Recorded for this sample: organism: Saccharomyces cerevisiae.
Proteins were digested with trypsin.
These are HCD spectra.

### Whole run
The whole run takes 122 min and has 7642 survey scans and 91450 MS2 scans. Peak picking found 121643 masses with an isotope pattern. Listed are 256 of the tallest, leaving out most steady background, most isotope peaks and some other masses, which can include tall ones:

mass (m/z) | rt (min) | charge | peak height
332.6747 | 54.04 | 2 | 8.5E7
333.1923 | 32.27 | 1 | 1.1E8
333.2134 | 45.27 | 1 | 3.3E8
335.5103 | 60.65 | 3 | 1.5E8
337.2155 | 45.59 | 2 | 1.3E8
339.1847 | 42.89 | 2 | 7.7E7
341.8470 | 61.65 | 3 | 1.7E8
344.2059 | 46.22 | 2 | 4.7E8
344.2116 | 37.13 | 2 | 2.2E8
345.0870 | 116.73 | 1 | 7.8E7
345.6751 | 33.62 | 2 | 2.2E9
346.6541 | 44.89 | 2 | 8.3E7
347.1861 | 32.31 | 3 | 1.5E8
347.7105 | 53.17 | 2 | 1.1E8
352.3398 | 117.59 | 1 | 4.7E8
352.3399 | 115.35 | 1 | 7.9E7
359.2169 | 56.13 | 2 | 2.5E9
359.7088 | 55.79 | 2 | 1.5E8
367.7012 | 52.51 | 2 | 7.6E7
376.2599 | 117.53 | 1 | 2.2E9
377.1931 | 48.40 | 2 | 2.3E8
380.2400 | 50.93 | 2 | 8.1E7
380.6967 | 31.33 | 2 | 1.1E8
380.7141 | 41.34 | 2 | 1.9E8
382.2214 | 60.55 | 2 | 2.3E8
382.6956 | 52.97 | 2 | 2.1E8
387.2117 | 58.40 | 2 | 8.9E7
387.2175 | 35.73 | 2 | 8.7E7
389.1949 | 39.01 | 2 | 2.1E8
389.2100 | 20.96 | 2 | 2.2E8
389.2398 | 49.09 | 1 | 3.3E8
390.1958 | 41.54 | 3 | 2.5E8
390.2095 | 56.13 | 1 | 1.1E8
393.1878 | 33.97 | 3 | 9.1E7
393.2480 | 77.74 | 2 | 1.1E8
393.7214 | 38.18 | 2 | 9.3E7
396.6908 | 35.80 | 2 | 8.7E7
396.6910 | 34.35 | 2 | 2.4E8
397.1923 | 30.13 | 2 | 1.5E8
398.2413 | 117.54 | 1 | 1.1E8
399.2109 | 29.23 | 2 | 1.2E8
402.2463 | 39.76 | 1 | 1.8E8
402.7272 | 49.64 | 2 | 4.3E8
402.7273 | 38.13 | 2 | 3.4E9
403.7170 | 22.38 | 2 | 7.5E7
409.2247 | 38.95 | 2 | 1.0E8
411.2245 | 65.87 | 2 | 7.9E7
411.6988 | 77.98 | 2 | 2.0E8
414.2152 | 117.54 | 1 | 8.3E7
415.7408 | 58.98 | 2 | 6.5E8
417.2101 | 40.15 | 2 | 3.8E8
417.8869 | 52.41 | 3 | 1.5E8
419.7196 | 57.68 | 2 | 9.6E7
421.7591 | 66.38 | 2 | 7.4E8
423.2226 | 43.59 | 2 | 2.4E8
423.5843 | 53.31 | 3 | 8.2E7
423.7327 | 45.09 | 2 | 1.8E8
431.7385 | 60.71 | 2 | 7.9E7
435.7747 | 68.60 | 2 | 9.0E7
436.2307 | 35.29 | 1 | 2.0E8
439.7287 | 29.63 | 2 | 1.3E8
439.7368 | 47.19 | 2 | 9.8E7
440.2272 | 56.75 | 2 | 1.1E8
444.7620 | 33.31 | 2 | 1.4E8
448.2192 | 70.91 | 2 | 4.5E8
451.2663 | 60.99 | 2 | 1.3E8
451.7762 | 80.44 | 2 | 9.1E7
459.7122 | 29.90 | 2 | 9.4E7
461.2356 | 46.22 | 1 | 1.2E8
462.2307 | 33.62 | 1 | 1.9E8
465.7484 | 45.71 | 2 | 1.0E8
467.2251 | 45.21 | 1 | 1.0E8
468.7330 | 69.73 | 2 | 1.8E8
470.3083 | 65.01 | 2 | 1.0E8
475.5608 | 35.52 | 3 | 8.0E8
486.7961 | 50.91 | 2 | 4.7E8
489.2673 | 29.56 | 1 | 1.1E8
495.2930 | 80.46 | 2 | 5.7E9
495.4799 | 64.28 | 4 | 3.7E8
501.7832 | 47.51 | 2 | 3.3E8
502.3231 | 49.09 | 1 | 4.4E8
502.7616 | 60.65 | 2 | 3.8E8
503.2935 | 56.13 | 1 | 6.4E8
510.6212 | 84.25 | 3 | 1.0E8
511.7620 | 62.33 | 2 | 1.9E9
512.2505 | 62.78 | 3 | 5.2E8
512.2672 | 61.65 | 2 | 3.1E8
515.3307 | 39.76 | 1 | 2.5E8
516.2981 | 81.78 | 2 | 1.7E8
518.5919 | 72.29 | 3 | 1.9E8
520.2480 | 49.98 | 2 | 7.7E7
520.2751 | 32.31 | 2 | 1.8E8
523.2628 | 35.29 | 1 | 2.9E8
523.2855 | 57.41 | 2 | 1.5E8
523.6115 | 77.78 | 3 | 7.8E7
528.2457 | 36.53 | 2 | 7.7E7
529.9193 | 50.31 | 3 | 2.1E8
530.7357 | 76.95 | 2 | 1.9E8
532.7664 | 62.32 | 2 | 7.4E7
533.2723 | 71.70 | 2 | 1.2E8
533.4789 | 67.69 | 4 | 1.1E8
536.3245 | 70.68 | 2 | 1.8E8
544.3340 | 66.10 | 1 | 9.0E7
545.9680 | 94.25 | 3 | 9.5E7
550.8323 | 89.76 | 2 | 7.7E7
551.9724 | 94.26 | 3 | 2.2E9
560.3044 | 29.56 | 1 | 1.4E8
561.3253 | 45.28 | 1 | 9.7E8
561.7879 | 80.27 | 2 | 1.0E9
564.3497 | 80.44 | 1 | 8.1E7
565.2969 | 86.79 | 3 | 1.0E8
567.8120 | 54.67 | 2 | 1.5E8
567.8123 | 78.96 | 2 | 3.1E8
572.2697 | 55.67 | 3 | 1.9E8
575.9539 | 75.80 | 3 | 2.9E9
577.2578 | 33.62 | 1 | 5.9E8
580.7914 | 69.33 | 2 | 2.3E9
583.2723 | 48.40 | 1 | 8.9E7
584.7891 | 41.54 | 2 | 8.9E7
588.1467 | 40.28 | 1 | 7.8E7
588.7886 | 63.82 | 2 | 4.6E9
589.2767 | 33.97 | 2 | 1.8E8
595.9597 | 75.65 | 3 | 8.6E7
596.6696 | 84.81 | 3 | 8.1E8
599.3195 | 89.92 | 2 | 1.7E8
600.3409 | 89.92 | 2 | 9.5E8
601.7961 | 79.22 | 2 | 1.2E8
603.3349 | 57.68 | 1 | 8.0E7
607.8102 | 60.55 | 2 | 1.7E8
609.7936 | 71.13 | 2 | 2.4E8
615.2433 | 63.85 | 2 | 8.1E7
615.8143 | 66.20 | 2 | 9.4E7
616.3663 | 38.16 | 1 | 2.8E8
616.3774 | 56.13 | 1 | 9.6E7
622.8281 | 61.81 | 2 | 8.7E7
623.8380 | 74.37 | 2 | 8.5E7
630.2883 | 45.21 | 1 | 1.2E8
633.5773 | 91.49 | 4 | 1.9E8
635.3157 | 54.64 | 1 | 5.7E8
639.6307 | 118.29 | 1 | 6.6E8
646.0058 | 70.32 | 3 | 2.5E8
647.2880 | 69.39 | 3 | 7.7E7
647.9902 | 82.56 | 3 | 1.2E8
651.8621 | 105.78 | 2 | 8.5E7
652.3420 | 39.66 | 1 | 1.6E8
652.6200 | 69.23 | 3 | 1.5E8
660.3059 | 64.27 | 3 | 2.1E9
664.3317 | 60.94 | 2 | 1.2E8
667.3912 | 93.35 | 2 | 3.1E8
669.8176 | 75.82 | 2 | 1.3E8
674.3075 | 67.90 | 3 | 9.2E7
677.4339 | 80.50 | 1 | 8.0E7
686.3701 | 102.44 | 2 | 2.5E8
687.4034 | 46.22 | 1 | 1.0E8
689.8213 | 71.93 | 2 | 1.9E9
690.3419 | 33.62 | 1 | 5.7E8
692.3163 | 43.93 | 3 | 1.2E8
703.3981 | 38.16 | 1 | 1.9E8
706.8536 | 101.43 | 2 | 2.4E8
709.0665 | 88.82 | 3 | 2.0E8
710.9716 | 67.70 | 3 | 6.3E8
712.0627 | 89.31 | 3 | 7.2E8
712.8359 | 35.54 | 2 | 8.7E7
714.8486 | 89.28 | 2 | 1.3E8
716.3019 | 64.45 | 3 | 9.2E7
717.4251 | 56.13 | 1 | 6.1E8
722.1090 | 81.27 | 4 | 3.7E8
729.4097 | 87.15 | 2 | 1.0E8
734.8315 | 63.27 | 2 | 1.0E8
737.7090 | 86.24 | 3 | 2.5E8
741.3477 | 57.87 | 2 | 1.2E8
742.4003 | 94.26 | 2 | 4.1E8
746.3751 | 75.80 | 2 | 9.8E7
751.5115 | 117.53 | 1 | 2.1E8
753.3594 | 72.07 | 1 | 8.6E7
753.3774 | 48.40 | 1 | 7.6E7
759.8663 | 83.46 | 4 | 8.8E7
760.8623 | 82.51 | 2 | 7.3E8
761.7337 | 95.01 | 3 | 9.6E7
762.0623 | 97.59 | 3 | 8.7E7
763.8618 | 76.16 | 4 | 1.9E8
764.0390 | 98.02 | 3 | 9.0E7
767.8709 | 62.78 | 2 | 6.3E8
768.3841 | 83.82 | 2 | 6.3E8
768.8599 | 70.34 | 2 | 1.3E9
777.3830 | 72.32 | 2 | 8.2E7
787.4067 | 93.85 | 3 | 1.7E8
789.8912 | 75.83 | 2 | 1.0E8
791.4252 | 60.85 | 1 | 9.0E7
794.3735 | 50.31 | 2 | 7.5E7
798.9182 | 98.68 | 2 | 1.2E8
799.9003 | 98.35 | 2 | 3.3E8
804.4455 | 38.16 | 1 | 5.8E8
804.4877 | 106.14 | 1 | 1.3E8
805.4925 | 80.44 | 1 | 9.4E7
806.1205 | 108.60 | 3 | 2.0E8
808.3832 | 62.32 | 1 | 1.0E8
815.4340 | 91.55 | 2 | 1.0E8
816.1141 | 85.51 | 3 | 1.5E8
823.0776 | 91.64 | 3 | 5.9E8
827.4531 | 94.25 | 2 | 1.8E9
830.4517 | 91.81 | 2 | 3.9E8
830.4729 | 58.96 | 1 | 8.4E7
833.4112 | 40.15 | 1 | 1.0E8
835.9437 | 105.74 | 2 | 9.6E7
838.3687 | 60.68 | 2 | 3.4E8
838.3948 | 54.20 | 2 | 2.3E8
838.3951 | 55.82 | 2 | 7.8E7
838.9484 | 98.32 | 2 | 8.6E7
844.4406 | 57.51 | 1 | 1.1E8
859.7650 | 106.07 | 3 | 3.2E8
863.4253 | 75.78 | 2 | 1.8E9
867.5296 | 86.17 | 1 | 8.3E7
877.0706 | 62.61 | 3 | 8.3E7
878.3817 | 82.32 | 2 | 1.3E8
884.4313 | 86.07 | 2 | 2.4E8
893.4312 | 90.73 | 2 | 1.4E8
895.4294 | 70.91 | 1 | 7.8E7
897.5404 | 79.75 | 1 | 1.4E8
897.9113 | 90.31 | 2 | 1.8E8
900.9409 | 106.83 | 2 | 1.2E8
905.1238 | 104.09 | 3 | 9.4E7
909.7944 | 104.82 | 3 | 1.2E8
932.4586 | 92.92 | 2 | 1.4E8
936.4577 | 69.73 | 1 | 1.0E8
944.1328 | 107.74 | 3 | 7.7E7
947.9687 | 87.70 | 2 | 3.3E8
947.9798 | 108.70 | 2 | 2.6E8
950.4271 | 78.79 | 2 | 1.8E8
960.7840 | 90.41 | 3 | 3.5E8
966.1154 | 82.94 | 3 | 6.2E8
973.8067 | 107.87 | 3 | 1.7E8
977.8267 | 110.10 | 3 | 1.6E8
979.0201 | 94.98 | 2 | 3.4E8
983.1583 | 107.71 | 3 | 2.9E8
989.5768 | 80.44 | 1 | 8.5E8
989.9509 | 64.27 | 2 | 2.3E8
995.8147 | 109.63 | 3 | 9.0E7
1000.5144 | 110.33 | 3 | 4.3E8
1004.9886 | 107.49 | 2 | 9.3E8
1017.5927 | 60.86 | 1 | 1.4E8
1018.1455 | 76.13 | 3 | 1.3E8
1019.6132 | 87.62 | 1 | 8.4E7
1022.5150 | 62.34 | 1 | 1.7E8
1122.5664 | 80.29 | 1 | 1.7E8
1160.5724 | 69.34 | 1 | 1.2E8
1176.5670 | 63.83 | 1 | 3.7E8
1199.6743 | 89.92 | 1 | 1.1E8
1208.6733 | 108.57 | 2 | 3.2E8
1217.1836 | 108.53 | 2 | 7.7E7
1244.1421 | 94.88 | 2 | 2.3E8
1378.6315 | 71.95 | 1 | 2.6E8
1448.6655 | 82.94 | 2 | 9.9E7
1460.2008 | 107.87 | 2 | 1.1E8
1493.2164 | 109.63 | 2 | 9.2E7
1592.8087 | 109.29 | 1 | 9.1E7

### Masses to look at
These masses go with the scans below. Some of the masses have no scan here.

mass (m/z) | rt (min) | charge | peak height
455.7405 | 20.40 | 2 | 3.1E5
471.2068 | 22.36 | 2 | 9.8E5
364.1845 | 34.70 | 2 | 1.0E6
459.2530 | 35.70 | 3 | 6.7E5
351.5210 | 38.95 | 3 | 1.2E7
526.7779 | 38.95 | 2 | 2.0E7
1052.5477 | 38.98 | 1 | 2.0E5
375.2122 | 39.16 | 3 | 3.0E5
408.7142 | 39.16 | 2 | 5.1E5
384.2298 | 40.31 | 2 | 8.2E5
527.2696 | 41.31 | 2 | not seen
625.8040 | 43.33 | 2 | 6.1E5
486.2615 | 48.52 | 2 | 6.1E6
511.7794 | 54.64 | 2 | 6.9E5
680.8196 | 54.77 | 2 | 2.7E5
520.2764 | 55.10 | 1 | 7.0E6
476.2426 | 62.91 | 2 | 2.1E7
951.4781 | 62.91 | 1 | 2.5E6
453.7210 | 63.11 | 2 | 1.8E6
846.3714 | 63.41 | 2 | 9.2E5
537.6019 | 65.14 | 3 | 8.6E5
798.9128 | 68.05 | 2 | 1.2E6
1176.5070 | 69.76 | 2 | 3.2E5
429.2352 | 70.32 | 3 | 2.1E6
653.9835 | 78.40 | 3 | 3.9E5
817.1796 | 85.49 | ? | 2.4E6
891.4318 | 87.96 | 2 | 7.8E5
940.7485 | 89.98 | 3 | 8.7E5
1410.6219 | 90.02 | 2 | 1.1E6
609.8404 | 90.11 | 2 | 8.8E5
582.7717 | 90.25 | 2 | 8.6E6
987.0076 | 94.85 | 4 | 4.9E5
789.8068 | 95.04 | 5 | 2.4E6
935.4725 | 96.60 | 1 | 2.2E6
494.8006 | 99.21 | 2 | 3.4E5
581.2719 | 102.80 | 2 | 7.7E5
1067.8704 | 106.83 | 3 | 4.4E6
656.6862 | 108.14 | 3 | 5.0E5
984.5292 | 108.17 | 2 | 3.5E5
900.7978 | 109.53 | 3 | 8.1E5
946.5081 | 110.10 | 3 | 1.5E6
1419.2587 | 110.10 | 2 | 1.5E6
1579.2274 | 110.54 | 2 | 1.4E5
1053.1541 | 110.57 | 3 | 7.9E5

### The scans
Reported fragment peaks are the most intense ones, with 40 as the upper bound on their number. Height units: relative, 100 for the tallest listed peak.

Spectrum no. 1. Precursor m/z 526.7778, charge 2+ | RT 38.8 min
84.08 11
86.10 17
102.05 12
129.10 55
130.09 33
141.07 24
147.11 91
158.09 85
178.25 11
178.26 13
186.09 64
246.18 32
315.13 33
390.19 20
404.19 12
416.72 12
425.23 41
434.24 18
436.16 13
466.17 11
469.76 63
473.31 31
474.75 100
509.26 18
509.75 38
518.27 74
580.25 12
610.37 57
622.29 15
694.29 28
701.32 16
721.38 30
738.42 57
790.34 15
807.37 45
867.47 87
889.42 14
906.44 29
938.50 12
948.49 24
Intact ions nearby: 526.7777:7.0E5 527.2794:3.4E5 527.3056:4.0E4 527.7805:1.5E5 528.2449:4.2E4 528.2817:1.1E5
Match: NAEQHNLVK
Match confidence: firm
Labelled peaks:
- y1, 147.11
- y7, 867.47
- a2, 158.09
- parent-17^2, 518.27
- b2, 186.09
- y8^2, 469.76
- y6, 738.42
- y5, 610.37
- y1-18, 129.10
- b7, 807.37
- y7-18^2, 425.23
- y1-17, 130.09
- b3, 315.13
- y2, 246.18
- y4, 473.31
- b8, 906.44
- b6, 694.29
- y7^2, 434.24
- immonium L/I, 86.10
- b7-17, 790.34
- b8-17, 889.42
- immonium E, 102.05
- y8, 938.50
- b7^2, 404.19
- immonium K-17, 84.08

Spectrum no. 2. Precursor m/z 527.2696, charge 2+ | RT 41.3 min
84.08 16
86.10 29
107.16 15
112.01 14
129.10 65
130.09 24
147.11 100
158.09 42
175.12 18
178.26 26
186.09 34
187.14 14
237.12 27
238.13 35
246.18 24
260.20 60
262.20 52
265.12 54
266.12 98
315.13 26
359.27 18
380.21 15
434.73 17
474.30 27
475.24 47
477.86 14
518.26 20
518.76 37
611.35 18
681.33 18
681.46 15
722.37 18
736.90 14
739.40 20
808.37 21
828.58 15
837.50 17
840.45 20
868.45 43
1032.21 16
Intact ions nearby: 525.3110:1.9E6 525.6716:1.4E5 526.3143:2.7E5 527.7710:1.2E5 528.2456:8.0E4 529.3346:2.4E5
Against scan 1, the neutral mass is about 0.98 Da heavier. Recurring here: that scan's b2, b3, y1 and y2. Shifted by that mass: scan 1's b7 to 808.37, y4 to 474.30, y5 to 611.35, y6 to 739.40, y7 to 868.45.
Match: NAEQHN(+0.98)LVK
Match confidence: firm
Labelled peaks:
- y1, 147.11
- y1-18, 129.10
- y7, 868.45
- a2, 158.09
- parent-17^2, 518.76
- b2, 186.09
- immonium L/I, 86.10
- y4, 474.30
- b3, 315.13
- y2, 246.18
- y1-17, 130.09
- b7, 808.37
- y6, 739.40
- parent-18^2, 518.26
- y5, 611.35
- y6-17, 722.37
- y3, 359.27
- y7^2, 434.73
- immonium K-17, 84.08

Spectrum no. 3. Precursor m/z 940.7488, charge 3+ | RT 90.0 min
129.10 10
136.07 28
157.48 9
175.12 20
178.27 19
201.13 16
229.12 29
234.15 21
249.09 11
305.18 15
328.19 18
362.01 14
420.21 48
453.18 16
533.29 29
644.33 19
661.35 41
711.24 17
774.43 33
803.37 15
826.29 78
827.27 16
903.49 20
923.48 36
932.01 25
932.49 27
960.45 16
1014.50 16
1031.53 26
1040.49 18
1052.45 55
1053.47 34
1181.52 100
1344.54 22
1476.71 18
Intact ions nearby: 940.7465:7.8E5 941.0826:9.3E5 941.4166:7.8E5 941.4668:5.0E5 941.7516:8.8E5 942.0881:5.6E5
Match: (+42.01)-SHEGEEDLLEYSDNEQEIQIDASK
Match confidence: firm
Labelled peaks:
- b10, 1181.52
- b7, 826.29
- b9, 1052.45
- y4, 420.21
- y6, 661.35
- y7, 774.43
- internal DL, 229.12
- y5, 533.29
- immonium Y, 136.07
- y9, 1031.53
- b11, 1344.54
- y2, 234.15
- y8, 903.49
- y6-17, 644.33
- y13, 1476.71
- b6, 711.24
- y9-17, 1014.50
- y3, 305.18
- b2-18, 249.09
- y1-18, 129.10

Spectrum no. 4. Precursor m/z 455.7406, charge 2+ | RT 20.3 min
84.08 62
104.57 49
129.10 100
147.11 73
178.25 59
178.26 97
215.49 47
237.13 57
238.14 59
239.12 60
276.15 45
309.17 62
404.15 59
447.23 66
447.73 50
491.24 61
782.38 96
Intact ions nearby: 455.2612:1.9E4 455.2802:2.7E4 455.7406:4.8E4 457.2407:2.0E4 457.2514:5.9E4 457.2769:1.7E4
Match: KGPHGASEK
Match confidence: good
Labelled peaks:
- y1-18, 129.10
- y8, 782.38
- y1, 147.11
- parent-17^2, 447.23
- immonium K-17, 84.08
- y5, 491.24
- y2, 276.15

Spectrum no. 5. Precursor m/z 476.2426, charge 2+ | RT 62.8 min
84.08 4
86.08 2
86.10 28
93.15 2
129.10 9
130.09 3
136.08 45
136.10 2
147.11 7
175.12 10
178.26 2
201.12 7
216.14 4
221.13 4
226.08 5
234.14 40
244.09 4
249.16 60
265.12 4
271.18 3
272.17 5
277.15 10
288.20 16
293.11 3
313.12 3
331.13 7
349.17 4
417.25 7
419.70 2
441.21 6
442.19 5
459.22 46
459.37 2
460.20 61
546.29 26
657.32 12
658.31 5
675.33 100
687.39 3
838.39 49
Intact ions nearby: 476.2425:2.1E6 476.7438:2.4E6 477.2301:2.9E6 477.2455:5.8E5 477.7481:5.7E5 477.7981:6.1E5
Match: LYEEEIR
Match confidence: good
Labelled peaks:
- y5, 675.33
- a2, 249.16
- y6, 838.39
- immonium Y, 136.08
- immonium L/I, 86.10
- y4, 546.29
- y2, 288.20
- y5-18, 657.32
- y1, 175.12
- b2, 277.15
- y3, 417.25
- internal YE-28, 265.12
- internal YE, 293.11
- y2-17, 271.18
- y6^2, 419.70

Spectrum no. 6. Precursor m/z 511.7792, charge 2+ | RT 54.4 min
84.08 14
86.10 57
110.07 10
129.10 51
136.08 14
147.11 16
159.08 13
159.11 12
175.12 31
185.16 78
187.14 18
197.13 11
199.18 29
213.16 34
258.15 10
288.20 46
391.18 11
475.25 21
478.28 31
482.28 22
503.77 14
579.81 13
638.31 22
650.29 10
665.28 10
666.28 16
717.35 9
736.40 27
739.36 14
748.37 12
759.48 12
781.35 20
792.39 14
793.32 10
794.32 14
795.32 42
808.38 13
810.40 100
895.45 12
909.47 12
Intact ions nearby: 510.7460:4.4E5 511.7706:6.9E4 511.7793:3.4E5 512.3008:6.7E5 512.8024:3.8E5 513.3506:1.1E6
Match: IVATYGPSSK
Match confidence: firm
Labelled peaks:
- y8, 810.40
- a2, 185.16
- immonium L/I, 86.10
- y1-18, 129.10
- b2, 213.16
- y6, 638.31
- y5, 475.25
- y1, 147.11
- immonium K-17, 84.08
- y7, 739.36
- immonium Y, 136.08
- y8-18, 792.39
- y9, 909.47

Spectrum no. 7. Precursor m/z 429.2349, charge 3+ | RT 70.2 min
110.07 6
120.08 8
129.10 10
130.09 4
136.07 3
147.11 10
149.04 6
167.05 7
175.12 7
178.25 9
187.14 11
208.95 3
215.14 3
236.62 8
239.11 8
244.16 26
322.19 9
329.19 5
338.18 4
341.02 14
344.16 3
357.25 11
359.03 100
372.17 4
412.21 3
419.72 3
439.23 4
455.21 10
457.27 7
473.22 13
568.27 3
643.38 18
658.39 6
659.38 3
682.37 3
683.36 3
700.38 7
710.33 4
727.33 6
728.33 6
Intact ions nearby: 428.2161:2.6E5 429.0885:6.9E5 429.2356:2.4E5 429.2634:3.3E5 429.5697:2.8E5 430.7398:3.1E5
Match: HTFSIGSQALPK
Match confidence: firm
Labelled peaks:
- y2, 244.16
- y6, 643.38
- b4, 473.22
- y3, 357.25
- b4-18, 455.21
- y1-18, 129.10
- y1, 147.11
- y6^2, 322.19
- b2, 239.11
- immonium F, 120.08
- immonium H, 110.07
- y1-17, 130.09
- y7-17, 683.36

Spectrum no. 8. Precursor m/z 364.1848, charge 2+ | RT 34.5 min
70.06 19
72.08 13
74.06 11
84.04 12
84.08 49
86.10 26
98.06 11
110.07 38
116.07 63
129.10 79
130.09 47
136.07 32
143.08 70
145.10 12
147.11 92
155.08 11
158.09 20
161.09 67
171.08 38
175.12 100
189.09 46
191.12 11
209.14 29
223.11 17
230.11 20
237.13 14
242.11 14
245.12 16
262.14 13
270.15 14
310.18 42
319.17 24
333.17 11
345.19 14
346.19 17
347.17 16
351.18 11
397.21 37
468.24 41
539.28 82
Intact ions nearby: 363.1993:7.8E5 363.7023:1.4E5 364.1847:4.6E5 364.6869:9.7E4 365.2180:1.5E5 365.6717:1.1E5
Match: STAASYK
Match confidence: firm
Labelled peaks:
- y1, 147.11
- y5, 539.28
- y1-18, 129.10
- internal AA, 143.08
- a2, 161.09
- immonium K-17, 84.08
- y1-17, 130.09
- b2, 189.09
- y2, 310.18
- y4, 468.24
- b2-18, 171.08
- y3, 397.21
- immonium Y, 136.07
- internal AAS, 230.11
- y5^2, 270.15
- b3-18, 242.11
- immonium T, 74.06

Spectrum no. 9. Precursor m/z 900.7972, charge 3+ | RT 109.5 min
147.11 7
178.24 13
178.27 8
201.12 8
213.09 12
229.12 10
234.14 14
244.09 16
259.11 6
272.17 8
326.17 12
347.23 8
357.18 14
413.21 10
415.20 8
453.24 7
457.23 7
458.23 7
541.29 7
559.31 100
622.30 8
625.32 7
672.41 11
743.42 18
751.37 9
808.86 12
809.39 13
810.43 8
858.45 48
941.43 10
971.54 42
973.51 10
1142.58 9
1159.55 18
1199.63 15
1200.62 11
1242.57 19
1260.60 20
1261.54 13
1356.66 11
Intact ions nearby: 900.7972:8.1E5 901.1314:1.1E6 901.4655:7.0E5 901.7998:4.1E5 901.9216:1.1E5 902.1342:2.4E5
Match: SSQTAGYHVDLTIQDLLDAIPDISK
Match confidence: good
Labelled peaks:
- y5, 559.31
- y8, 858.45
- y9, 971.54
- b12, 1260.60
- b12-18, 1242.57
- y7, 743.42
- b11, 1159.55
- internal QD, 244.09
- y11, 1199.63
- internal IQD, 357.18
- y2, 234.14
- internal PD, 213.09
- b13-17, 1356.66
- internal DL, 229.12
- b14^2, 751.37
- internal IS, 201.12
- y3, 347.23
- y1, 147.11
- internal TIQD, 458.23
- y5-18, 541.29
- internal DLLD, 457.23

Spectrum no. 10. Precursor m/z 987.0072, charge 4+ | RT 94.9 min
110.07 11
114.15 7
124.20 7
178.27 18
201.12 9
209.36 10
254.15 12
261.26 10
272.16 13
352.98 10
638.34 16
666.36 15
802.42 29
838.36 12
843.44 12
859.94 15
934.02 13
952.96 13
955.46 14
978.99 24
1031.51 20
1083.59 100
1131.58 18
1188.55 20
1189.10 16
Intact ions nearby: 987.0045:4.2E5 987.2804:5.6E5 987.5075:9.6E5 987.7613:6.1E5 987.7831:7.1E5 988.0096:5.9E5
Match: LSALSGHPVIWVATHDSIGVGEDGPTHQPIETLAHFR
Match confidence: tentative
Labelled peaks:
- y9, 1083.59
- y14^2, 802.42
- b7, 666.36
- y15^2, 859.94
- y17^2, 952.96
- b3, 272.16
- b3-18, 254.15
- immonium H, 110.07
- b2, 201.12

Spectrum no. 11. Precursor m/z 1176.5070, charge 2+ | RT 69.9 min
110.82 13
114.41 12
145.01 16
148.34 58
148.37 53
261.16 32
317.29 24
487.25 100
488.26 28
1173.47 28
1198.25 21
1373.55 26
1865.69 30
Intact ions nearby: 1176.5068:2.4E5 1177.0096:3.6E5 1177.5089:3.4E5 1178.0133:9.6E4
Match: SHGEVHYYEAEAYDVDPENK
Match confidence: tentative
Labelled peaks:
- y4, 487.25
- y2, 261.16
- b10, 1173.47
- b12, 1373.55

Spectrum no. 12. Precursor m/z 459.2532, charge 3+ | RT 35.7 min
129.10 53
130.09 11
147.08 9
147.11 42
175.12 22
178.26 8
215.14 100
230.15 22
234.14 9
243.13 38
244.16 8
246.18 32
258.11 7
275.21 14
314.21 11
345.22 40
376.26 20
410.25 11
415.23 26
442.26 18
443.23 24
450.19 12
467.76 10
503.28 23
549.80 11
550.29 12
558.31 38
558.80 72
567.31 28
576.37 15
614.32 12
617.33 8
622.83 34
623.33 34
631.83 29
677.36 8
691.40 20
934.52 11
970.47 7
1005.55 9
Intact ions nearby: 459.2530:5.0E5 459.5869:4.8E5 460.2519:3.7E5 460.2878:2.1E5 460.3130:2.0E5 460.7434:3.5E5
Match: LEQADKDTVTKK
Match confidence: firm
Labelled peaks:
- a2, 215.14
- y10-17^2, 558.80
- y1-18, 129.10
- y1, 147.11
- b2, 243.13
- y10-18^2, 558.31
- y11-17^2, 623.33
- y11-18^2, 622.83
- y11^2, 631.83
- y10^2, 567.31
- internal QADK, 443.23
- y9^2, 503.28
- internal TK, 230.15
- y6, 691.40
- y3, 376.26
- y5, 576.37
- y2, 275.21
- y7^2, 410.25
- y1-17, 130.09
- y8, 934.52
- y8^2, 467.76
- y9, 1005.55
- internal EQ, 258.11

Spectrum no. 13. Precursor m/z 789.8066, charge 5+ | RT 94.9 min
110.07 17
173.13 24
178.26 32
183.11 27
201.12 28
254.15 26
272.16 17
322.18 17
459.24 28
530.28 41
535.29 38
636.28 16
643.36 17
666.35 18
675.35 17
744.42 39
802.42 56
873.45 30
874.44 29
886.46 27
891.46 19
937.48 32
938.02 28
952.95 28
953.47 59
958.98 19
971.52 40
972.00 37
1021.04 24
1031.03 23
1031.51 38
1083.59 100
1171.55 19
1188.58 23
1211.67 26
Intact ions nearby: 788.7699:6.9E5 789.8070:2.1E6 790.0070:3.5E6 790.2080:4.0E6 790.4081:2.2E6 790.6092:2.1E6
Match: LSALSGHPVIWVATHDSIGVGEDGPTHQPIETLAHFR
Match confidence: good
Labelled peaks:
- y9, 1083.59
- y14^2, 802.42
- y4, 530.28
- b19^2, 971.52
- y6, 744.42
- y14^3, 535.29
- y7, 873.45
- y17^2, 952.95
- y3, 459.24
- b2, 201.12
- b2-18, 183.11
- b17^2, 886.46
- b3-18, 254.15
- y10, 1211.67
- b20^2, 1021.04
- a2, 173.13
- y19^2, 1031.03
- y22^2, 1188.58
- b7, 666.35
- immonium H, 110.07
- y5, 643.36
- y2, 322.18
- b3, 272.16

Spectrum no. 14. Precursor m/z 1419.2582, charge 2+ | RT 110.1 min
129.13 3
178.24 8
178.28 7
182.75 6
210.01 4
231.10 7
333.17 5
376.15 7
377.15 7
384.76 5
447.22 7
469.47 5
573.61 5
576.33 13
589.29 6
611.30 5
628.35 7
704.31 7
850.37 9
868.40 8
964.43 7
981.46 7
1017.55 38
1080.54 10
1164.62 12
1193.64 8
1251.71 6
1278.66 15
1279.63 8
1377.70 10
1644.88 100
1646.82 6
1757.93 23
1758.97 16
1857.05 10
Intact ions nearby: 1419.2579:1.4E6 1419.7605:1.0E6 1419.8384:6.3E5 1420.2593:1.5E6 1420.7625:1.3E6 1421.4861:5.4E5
Match: GGLTYNDFLVLPGLVNFPSSAVSLQTK
Match confidence: good
Labelled peaks:
- y16, 1644.88
- y10, 1017.55
- y12, 1278.66
- y5, 576.33
- y11, 1164.62
- b10, 1080.54
- y18, 1857.05
- b8-18, 850.37
- b9-17, 964.43
- internal PGLVNF, 628.35
- b9, 981.46

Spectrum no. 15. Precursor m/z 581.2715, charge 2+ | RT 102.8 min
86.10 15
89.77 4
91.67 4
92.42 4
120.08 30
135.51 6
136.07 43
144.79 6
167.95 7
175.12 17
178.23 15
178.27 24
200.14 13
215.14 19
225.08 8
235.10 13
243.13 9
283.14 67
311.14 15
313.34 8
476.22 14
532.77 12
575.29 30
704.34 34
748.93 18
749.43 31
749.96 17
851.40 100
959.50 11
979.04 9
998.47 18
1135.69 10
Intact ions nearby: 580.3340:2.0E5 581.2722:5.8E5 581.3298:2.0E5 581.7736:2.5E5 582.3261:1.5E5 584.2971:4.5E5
Match: YFFEVWDR
Match confidence: firm
Labelled peaks:
- y6, 851.40
- a2, 283.14
- immonium Y, 136.07
- y5, 704.34
- immonium F, 120.08
- y4, 575.29
- y7, 998.47
- y1, 175.12
- b2, 311.14
- y3, 476.22

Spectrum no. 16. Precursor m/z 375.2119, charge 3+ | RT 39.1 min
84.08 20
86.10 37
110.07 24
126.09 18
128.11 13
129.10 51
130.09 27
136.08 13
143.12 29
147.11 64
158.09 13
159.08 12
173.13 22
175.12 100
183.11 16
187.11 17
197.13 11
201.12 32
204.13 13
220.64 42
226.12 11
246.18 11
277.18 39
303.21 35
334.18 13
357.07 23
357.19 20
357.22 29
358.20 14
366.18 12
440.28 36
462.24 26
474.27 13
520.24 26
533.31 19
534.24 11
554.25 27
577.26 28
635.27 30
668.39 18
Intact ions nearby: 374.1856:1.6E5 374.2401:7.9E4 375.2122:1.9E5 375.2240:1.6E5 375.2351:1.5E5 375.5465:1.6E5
Match: unassigned

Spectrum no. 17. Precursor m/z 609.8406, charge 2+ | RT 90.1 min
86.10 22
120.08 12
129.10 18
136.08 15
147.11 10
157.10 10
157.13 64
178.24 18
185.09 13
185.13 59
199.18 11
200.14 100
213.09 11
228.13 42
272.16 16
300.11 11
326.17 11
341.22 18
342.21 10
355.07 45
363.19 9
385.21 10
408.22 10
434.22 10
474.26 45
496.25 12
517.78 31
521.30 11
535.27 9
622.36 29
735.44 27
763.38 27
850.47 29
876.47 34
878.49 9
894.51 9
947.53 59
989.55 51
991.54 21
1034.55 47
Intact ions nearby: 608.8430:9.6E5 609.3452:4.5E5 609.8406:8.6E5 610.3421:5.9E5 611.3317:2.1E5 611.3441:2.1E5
Match: AISPDITLFNK
Match confidence: firm
Labelled peaks:
- a2, 157.13
- y8, 947.53
- b2, 185.13
- y9, 1034.55
- y8^2, 474.26
- y9^2, 517.78
- y5, 622.36
- y7, 850.47
- y6, 735.44
- immonium L/I, 86.10
- y1-18, 129.10
- b3, 272.16
- internal SP, 185.09
- immonium F, 120.08
- internal PD, 213.09
- internal PDI, 326.17
- y4, 521.30
- y3, 408.22
- y1, 147.11
Another precursor seems to contribute: NILIDITATDK, charge 2, m/z 608.84; its peaks: b2 228.13, y5 535.27, y7 763.38, y8 876.47, y9 989.55

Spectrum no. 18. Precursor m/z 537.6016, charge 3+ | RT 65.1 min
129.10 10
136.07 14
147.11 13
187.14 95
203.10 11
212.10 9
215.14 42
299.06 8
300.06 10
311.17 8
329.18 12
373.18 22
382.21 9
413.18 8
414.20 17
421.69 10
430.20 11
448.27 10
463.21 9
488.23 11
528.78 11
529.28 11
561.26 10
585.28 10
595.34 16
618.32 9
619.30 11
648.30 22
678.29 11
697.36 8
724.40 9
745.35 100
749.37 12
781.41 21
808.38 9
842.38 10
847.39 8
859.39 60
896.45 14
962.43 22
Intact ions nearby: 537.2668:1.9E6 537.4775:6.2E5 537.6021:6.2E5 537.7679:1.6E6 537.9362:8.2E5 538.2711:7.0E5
Match: TEKEINN(+0.98)GEFTSIK
Match confidence: fair
Next best: TEKEIN(+0.98)NGEFTSIK - speculative
Localization is not certain.
Labelled peaks under the best match:
- y7, 781.41
- y5, 595.34
- y1, 147.11
- a2, 203.10
- b4, 488.23
- y4, 448.27
- y1-18, 129.10

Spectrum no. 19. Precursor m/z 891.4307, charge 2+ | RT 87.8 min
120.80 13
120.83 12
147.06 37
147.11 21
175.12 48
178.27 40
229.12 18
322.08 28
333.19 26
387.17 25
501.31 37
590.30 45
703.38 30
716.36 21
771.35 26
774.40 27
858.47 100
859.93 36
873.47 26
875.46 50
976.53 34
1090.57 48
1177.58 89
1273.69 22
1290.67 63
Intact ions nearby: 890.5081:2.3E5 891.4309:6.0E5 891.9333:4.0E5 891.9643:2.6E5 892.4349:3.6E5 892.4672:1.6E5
Match: AVC[+71.0371]M[+15.9949]LSNTTAIADAWK
Match confidence: good
Labelled peaks:
- y11, 1177.58
- y12, 1290.67
- y8, 875.46
- y10, 1090.57
- y5, 590.30
- y9, 976.53
- y6, 703.38
- y7, 774.40
- y2, 333.19
- y1, 147.11

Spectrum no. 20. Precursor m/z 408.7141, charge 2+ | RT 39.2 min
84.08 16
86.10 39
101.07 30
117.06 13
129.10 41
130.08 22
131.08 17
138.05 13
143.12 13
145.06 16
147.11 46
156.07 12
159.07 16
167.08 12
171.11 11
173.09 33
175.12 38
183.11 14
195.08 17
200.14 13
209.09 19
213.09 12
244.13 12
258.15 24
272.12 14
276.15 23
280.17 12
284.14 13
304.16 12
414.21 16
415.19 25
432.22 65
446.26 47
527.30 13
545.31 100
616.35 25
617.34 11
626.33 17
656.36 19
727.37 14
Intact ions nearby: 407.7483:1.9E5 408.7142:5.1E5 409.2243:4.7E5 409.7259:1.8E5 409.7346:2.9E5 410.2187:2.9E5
Match: EAALQER
Match confidence: good
Labelled peaks:
- y4, 545.31
- y3, 432.22
- immonium L/I, 86.10
- y1, 175.12
- a2, 173.09
- immonium Q, 101.07
- y5, 616.35
- y3-17, 415.19
- y3-18, 414.21
- b3, 272.12
- y4-18, 527.30
- a3, 244.13
- y2, 304.16

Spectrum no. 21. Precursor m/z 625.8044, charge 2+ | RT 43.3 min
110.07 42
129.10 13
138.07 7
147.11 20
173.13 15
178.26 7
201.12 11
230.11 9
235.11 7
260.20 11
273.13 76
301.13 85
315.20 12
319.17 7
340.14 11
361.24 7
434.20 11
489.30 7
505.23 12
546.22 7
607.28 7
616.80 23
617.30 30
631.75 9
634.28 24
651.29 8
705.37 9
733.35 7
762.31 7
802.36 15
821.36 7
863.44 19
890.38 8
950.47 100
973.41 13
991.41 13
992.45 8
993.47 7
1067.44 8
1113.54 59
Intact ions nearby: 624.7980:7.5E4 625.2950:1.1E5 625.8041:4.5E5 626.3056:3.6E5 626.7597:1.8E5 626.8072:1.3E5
Match: HYSSASEQTLK
Match confidence: firm
Labelled peaks:
- y9, 950.47
- b2, 301.13
- a2, 273.13
- y10, 1113.54
- immonium H, 110.07
- parent-17^2, 617.30
- parent-18^2, 616.80
- y1, 147.11
- y8, 863.44
- b9-18, 973.41
- b9, 991.41
- y1-18, 129.10
- y2, 260.20
- y6, 705.37
- internal QT, 230.11
- b8, 890.38
- b5, 546.22
- b7, 762.31
- y3, 361.24
- y4, 489.30

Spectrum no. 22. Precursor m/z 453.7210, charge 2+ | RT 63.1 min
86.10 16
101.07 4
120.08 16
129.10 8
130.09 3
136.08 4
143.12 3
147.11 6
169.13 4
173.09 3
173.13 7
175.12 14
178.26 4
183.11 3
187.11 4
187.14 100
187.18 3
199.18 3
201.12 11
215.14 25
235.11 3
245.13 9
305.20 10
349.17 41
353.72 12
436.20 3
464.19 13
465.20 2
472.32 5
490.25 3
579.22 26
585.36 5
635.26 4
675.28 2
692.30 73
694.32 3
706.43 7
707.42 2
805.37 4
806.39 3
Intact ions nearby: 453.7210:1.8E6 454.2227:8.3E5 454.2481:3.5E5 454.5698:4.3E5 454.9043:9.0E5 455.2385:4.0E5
Match: TLLDDC[+71.0371]R
Match confidence: good
Labelled peaks:
- a2, 187.14
- y5, 692.30
- y2, 349.17
- y4, 579.22
- b2, 215.14
- immonium L/I, 86.10
- y1, 175.12
- y3, 464.19
- y5-17, 675.28

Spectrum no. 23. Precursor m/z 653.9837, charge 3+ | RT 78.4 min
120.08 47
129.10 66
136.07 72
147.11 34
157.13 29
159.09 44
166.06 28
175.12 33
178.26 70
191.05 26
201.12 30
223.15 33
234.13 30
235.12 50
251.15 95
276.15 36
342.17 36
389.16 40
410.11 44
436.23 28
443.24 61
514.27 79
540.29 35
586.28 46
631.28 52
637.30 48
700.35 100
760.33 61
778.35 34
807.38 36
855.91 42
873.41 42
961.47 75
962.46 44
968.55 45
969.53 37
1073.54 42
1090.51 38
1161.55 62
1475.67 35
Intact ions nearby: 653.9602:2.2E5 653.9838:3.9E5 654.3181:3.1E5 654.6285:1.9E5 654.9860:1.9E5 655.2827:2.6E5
Match: LHPHWQAEGGFWANGPR
Match confidence: firm
Labelled peaks:
- y6, 700.35
- b2, 251.15
- y5, 514.27
- y9, 961.47
- y11, 1161.55
- y4, 443.24
- internal HP, 235.12
- immonium F, 120.08
- immonium W, 159.09
- y10, 1090.51
- b14-18^2, 807.38
- y6-17^2, 342.17
- y13, 1475.67
- y1, 175.12
- a2, 223.15
- b4-18^2, 234.13

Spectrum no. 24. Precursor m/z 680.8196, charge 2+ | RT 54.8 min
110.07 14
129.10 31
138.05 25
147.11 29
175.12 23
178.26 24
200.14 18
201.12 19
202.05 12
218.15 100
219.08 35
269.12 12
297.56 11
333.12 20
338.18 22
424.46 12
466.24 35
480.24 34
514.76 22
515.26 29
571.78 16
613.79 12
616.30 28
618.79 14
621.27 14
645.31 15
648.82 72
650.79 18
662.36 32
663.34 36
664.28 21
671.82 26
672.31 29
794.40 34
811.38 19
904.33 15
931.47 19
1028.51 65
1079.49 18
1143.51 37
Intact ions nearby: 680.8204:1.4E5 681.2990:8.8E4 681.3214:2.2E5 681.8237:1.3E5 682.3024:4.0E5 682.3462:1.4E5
Match: AM(+15.99)NPHNTVFDAK
Match confidence: firm
Labelled peaks:
- y2, 218.15
- parent-64^2, 648.82
- y9, 1028.51
- y6-17, 663.34
- b2, 219.08
- y8^2, 466.24
- y4, 480.24
- y7, 794.40
- y6-18, 662.36
- y1-18, 129.10
- y9^2 isotope, 515.26
- parent-17^2, 672.31
- y1, 147.11
- parent-18^2, 671.82
- y9^2, 514.76
- b3, 333.12
- y8, 931.47
- y2-17, 201.12
- y2-18, 200.14
- b10-64, 1079.49
- y10^2, 571.78
- y11^2, 645.31
- immonium H, 110.07
- b3-64, 269.12

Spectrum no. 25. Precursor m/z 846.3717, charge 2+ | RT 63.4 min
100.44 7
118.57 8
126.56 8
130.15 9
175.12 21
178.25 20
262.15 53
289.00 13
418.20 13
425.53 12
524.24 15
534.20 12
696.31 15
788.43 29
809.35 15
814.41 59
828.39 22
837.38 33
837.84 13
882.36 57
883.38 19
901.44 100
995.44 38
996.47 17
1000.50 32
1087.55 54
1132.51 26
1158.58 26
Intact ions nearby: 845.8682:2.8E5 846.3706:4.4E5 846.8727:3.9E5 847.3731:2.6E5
Match: DSSDEASVSPIADNER
Match confidence: good
Labelled peaks:
- y8, 901.44
- y7, 814.41
- y10, 1087.55
- y9, 1000.50
- y11, 1158.58
- y1, 175.12
- y3, 418.20

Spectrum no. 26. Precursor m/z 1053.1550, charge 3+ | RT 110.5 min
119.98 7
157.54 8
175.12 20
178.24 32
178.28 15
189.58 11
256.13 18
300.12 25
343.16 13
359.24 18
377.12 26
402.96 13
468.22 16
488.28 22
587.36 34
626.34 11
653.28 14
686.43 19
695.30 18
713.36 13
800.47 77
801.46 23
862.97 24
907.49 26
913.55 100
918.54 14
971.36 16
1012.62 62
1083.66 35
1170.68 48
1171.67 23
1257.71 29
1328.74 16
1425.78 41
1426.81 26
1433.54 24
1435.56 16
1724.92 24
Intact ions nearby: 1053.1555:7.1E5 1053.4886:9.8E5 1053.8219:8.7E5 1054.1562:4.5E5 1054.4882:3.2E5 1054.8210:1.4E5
Match: SC[+71.0371]DMGESFLDNYPDSPASSAVLNVVEALR
Match confidence: good
Labelled peaks:
- y8, 913.55
- y7, 800.47
- y9, 1012.62
- y11, 1170.68
- y14, 1425.78
- y10, 1083.66
- y5, 587.36
- y12, 1257.71
- b3, 377.12
- internal PDS, 300.12
- y17^2, 862.97
- b12, 1433.54
- y17, 1724.92
- y4, 488.28
- y1, 175.12
- y6, 686.43
- internal SPA, 256.13
- y3, 359.24
- y13, 1328.74
- internal LDN, 343.16

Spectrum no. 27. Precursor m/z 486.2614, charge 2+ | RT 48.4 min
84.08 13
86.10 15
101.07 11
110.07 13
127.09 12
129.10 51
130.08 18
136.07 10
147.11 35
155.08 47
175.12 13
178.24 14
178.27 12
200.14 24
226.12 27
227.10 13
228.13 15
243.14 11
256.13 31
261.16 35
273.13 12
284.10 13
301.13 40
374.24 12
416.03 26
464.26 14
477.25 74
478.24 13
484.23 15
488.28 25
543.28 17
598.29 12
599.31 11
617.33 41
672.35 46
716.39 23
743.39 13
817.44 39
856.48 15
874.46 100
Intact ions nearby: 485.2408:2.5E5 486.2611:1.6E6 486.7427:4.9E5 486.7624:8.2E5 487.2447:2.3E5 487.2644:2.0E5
Match: PGTVENLNK
Match confidence: firm
Labelled peaks:
- y8, 874.46
- parent-18^2, 477.25
- y1-18, 129.10
- b2, 155.08
- y5, 617.33
- y7, 817.44
- y2, 261.16
- y1, 147.11
- b3, 256.13
- y4, 488.28
- y6, 716.39
- y1-17, 130.08
- b5, 484.23
- a3, 228.13
- immonium L/I, 86.10
- immonium K-17, 84.08
- a2, 127.09
- y3, 374.24
- b6, 598.29
- y5-18, 599.31

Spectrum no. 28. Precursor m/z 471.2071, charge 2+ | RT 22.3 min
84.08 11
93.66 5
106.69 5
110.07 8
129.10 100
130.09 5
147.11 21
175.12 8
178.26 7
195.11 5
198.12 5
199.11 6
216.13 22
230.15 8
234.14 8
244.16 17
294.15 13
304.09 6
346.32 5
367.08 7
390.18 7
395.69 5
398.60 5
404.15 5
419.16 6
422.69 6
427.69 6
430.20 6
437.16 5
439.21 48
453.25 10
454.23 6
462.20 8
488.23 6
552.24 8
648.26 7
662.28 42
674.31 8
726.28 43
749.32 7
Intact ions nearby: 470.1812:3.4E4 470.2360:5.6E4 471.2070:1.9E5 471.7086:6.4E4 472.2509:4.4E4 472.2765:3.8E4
Match: SKC[+71.0371]EEM[+15.9949]K
Match confidence: good
Labelled peaks:
- y1-18, 129.10
- parent-64^2, 439.21
- y5, 726.28
- y5-64, 662.28
- b2, 216.13
- y1, 147.11
- y2, 294.15
- immonium K-17, 84.08
- y2-64, 230.15
- parent-18^2, 462.20
- y4, 552.24
- b5, 648.26
- b3, 390.18
- b2-17, 199.11
- y6^2, 427.69
- y4-64, 488.23
- b2-18, 198.12
- y1-17, 130.09

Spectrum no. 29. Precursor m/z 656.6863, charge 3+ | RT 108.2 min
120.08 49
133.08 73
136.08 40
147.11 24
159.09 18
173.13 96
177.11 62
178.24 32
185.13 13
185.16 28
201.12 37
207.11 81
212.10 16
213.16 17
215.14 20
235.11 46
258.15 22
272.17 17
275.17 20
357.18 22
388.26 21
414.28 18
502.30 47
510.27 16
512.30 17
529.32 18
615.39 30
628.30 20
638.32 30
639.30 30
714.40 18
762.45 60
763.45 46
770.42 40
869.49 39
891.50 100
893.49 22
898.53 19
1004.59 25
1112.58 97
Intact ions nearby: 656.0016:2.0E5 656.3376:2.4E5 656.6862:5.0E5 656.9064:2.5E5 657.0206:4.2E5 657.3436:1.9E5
Match: SFSQTLVNSLEFLNIQK
Match confidence: firm
Labelled peaks:
- y7, 891.50
- a2, 207.11
- y6, 762.45
- immonium F, 120.08
- y4, 502.30
- b2, 235.11
- y8, 1004.59
- y1, 147.11
- y2-17, 258.15
- y3, 388.26
- y2, 275.17

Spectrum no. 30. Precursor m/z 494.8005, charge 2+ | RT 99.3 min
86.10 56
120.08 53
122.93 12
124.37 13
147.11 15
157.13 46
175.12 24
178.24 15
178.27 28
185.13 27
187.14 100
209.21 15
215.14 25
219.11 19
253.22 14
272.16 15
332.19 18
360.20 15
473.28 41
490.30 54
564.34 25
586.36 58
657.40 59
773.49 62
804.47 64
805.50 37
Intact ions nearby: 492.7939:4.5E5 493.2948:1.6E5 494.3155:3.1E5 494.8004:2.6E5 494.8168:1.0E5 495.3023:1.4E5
Match: ALFALLNAR
Match confidence: firm
Labelled peaks:
- y7, 804.47
- y6, 657.40
- y5, 586.36
- immonium L/I, 86.10
- immonium F, 120.08
- a2, 157.13
- y4, 473.28
- b2, 185.13
- y1, 175.12
- internal FA, 219.11
- b3, 332.19
- y3, 360.20

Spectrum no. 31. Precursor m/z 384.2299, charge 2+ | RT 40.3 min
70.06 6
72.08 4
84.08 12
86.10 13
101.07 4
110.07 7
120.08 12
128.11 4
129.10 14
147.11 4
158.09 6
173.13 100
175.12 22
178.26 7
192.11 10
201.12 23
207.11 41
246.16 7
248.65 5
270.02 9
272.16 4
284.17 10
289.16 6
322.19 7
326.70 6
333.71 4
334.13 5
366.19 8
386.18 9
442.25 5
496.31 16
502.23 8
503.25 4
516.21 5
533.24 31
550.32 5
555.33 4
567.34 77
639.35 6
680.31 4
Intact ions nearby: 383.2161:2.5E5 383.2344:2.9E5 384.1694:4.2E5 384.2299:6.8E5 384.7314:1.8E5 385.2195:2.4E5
Match: TVALHAR
Match confidence: good
Labelled peaks:
- a2, 173.13
- y5, 567.34
- b2, 201.12
- y1, 175.12
- y4, 496.31
- immonium L/I, 86.10
- y5^2, 284.17
- y3-17, 366.19
- y2, 246.16
- immonium H, 110.07
- internal ALH, 322.19
- y1-17, 158.09
- y5-17, 550.32
- y4^2, 248.65
- immonium V, 72.08
- b3, 272.16
- y6^2, 333.71

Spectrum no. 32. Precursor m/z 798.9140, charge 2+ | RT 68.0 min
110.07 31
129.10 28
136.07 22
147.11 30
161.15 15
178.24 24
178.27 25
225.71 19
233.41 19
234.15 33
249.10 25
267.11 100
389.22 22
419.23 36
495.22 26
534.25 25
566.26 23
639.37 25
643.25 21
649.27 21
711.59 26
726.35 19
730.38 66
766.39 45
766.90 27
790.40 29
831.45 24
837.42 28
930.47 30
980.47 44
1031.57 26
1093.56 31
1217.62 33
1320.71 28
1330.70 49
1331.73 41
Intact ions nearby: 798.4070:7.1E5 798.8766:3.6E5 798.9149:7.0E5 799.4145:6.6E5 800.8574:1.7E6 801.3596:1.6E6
Match: HEIDATVAQGVEISK
Match confidence: firm
Labelled peaks:
- b2, 267.11
- y14^2, 730.38
- y13, 1330.70
- y2, 234.15
- y12, 1217.62
- immonium H, 110.07
- y1, 147.11
- parent-17^2, 790.40
- y1-18, 129.10
- b8, 837.42
- b4, 495.22
- y10, 1031.57
- b2-18, 249.10
- y8, 831.45
- b5, 566.26

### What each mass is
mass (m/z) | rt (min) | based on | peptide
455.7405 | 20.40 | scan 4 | KGPHGASEK
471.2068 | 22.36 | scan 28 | SKC[+71.0371]EEM[+15.9949]K
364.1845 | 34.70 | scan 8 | STAASYK
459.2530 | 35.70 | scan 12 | LEQADKDTVTKK
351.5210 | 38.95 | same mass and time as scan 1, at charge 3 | NAEQHNLVK
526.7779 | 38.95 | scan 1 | NAEQHNLVK
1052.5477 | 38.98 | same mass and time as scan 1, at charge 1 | NAEQHNLVK
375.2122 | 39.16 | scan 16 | unknown
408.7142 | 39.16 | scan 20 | EAALQER
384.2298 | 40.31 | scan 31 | TVALHAR
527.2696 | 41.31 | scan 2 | NAEQHN(+0.98)LVK
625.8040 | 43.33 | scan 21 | HYSSASEQTLK
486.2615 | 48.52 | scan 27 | PGTVENLNK
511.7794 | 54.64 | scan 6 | IVATYGPSSK
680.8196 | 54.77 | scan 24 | AM(+15.99)NPHNTVFDAK
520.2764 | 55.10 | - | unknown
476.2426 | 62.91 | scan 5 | LYEEEIR
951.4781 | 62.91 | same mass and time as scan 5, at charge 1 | LYEEEIR
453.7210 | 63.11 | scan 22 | TLLDDC[+71.0371]R
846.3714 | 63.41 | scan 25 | DSSDEASVSPIADNER
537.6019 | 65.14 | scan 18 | TEKEINN(+0.98)GEFTSIK (site uncertain)
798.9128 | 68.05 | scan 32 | HEIDATVAQGVEISK
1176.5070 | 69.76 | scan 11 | SHGEVHYYEAEAYDVDPENK (uncertain)
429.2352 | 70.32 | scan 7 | HTFSIGSQALPK
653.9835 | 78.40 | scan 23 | LHPHWQAEGGFWANGPR
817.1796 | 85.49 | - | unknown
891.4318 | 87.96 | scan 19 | AVC[+71.0371]M[+15.9949]LSNTTAIADAWK
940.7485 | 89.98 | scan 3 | (+42.01)-SHEGEEDLLEYSDNEQEIQIDASK
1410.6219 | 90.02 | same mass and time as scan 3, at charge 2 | (+42.01)-SHEGEEDLLEYSDNEQEIQIDASK
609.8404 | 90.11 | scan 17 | AISPDITLFNK
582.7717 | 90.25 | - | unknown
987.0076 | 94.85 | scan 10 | LSALSGHPVIWVATHDSIGVGEDGPTHQPIETLAHFR (uncertain)
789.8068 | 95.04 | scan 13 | LSALSGHPVIWVATHDSIGVGEDGPTHQPIETLAHFR
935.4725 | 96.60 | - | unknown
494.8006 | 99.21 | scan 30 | ALFALLNAR
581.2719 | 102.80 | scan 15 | YFFEVWDR
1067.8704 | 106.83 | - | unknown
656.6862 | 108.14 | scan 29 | SFSQTLVNSLEFLNIQK
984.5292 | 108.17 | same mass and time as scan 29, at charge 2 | SFSQTLVNSLEFLNIQK
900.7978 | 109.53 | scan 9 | SSQTAGYHVDLTIQDLLDAIPDISK
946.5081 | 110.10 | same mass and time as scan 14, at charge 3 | GGLTYNDFLVLPGLVNFPSSAVSLQTK
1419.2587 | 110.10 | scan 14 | GGLTYNDFLVLPGLVNFPSSAVSLQTK
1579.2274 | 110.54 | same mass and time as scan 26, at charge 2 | SC[+71.0371]DMGESFLDNYPDSPASSAVLNVVEALR
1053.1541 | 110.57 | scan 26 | SC[+71.0371]DMGESFLDNYPDSPASSAVLNVVEALR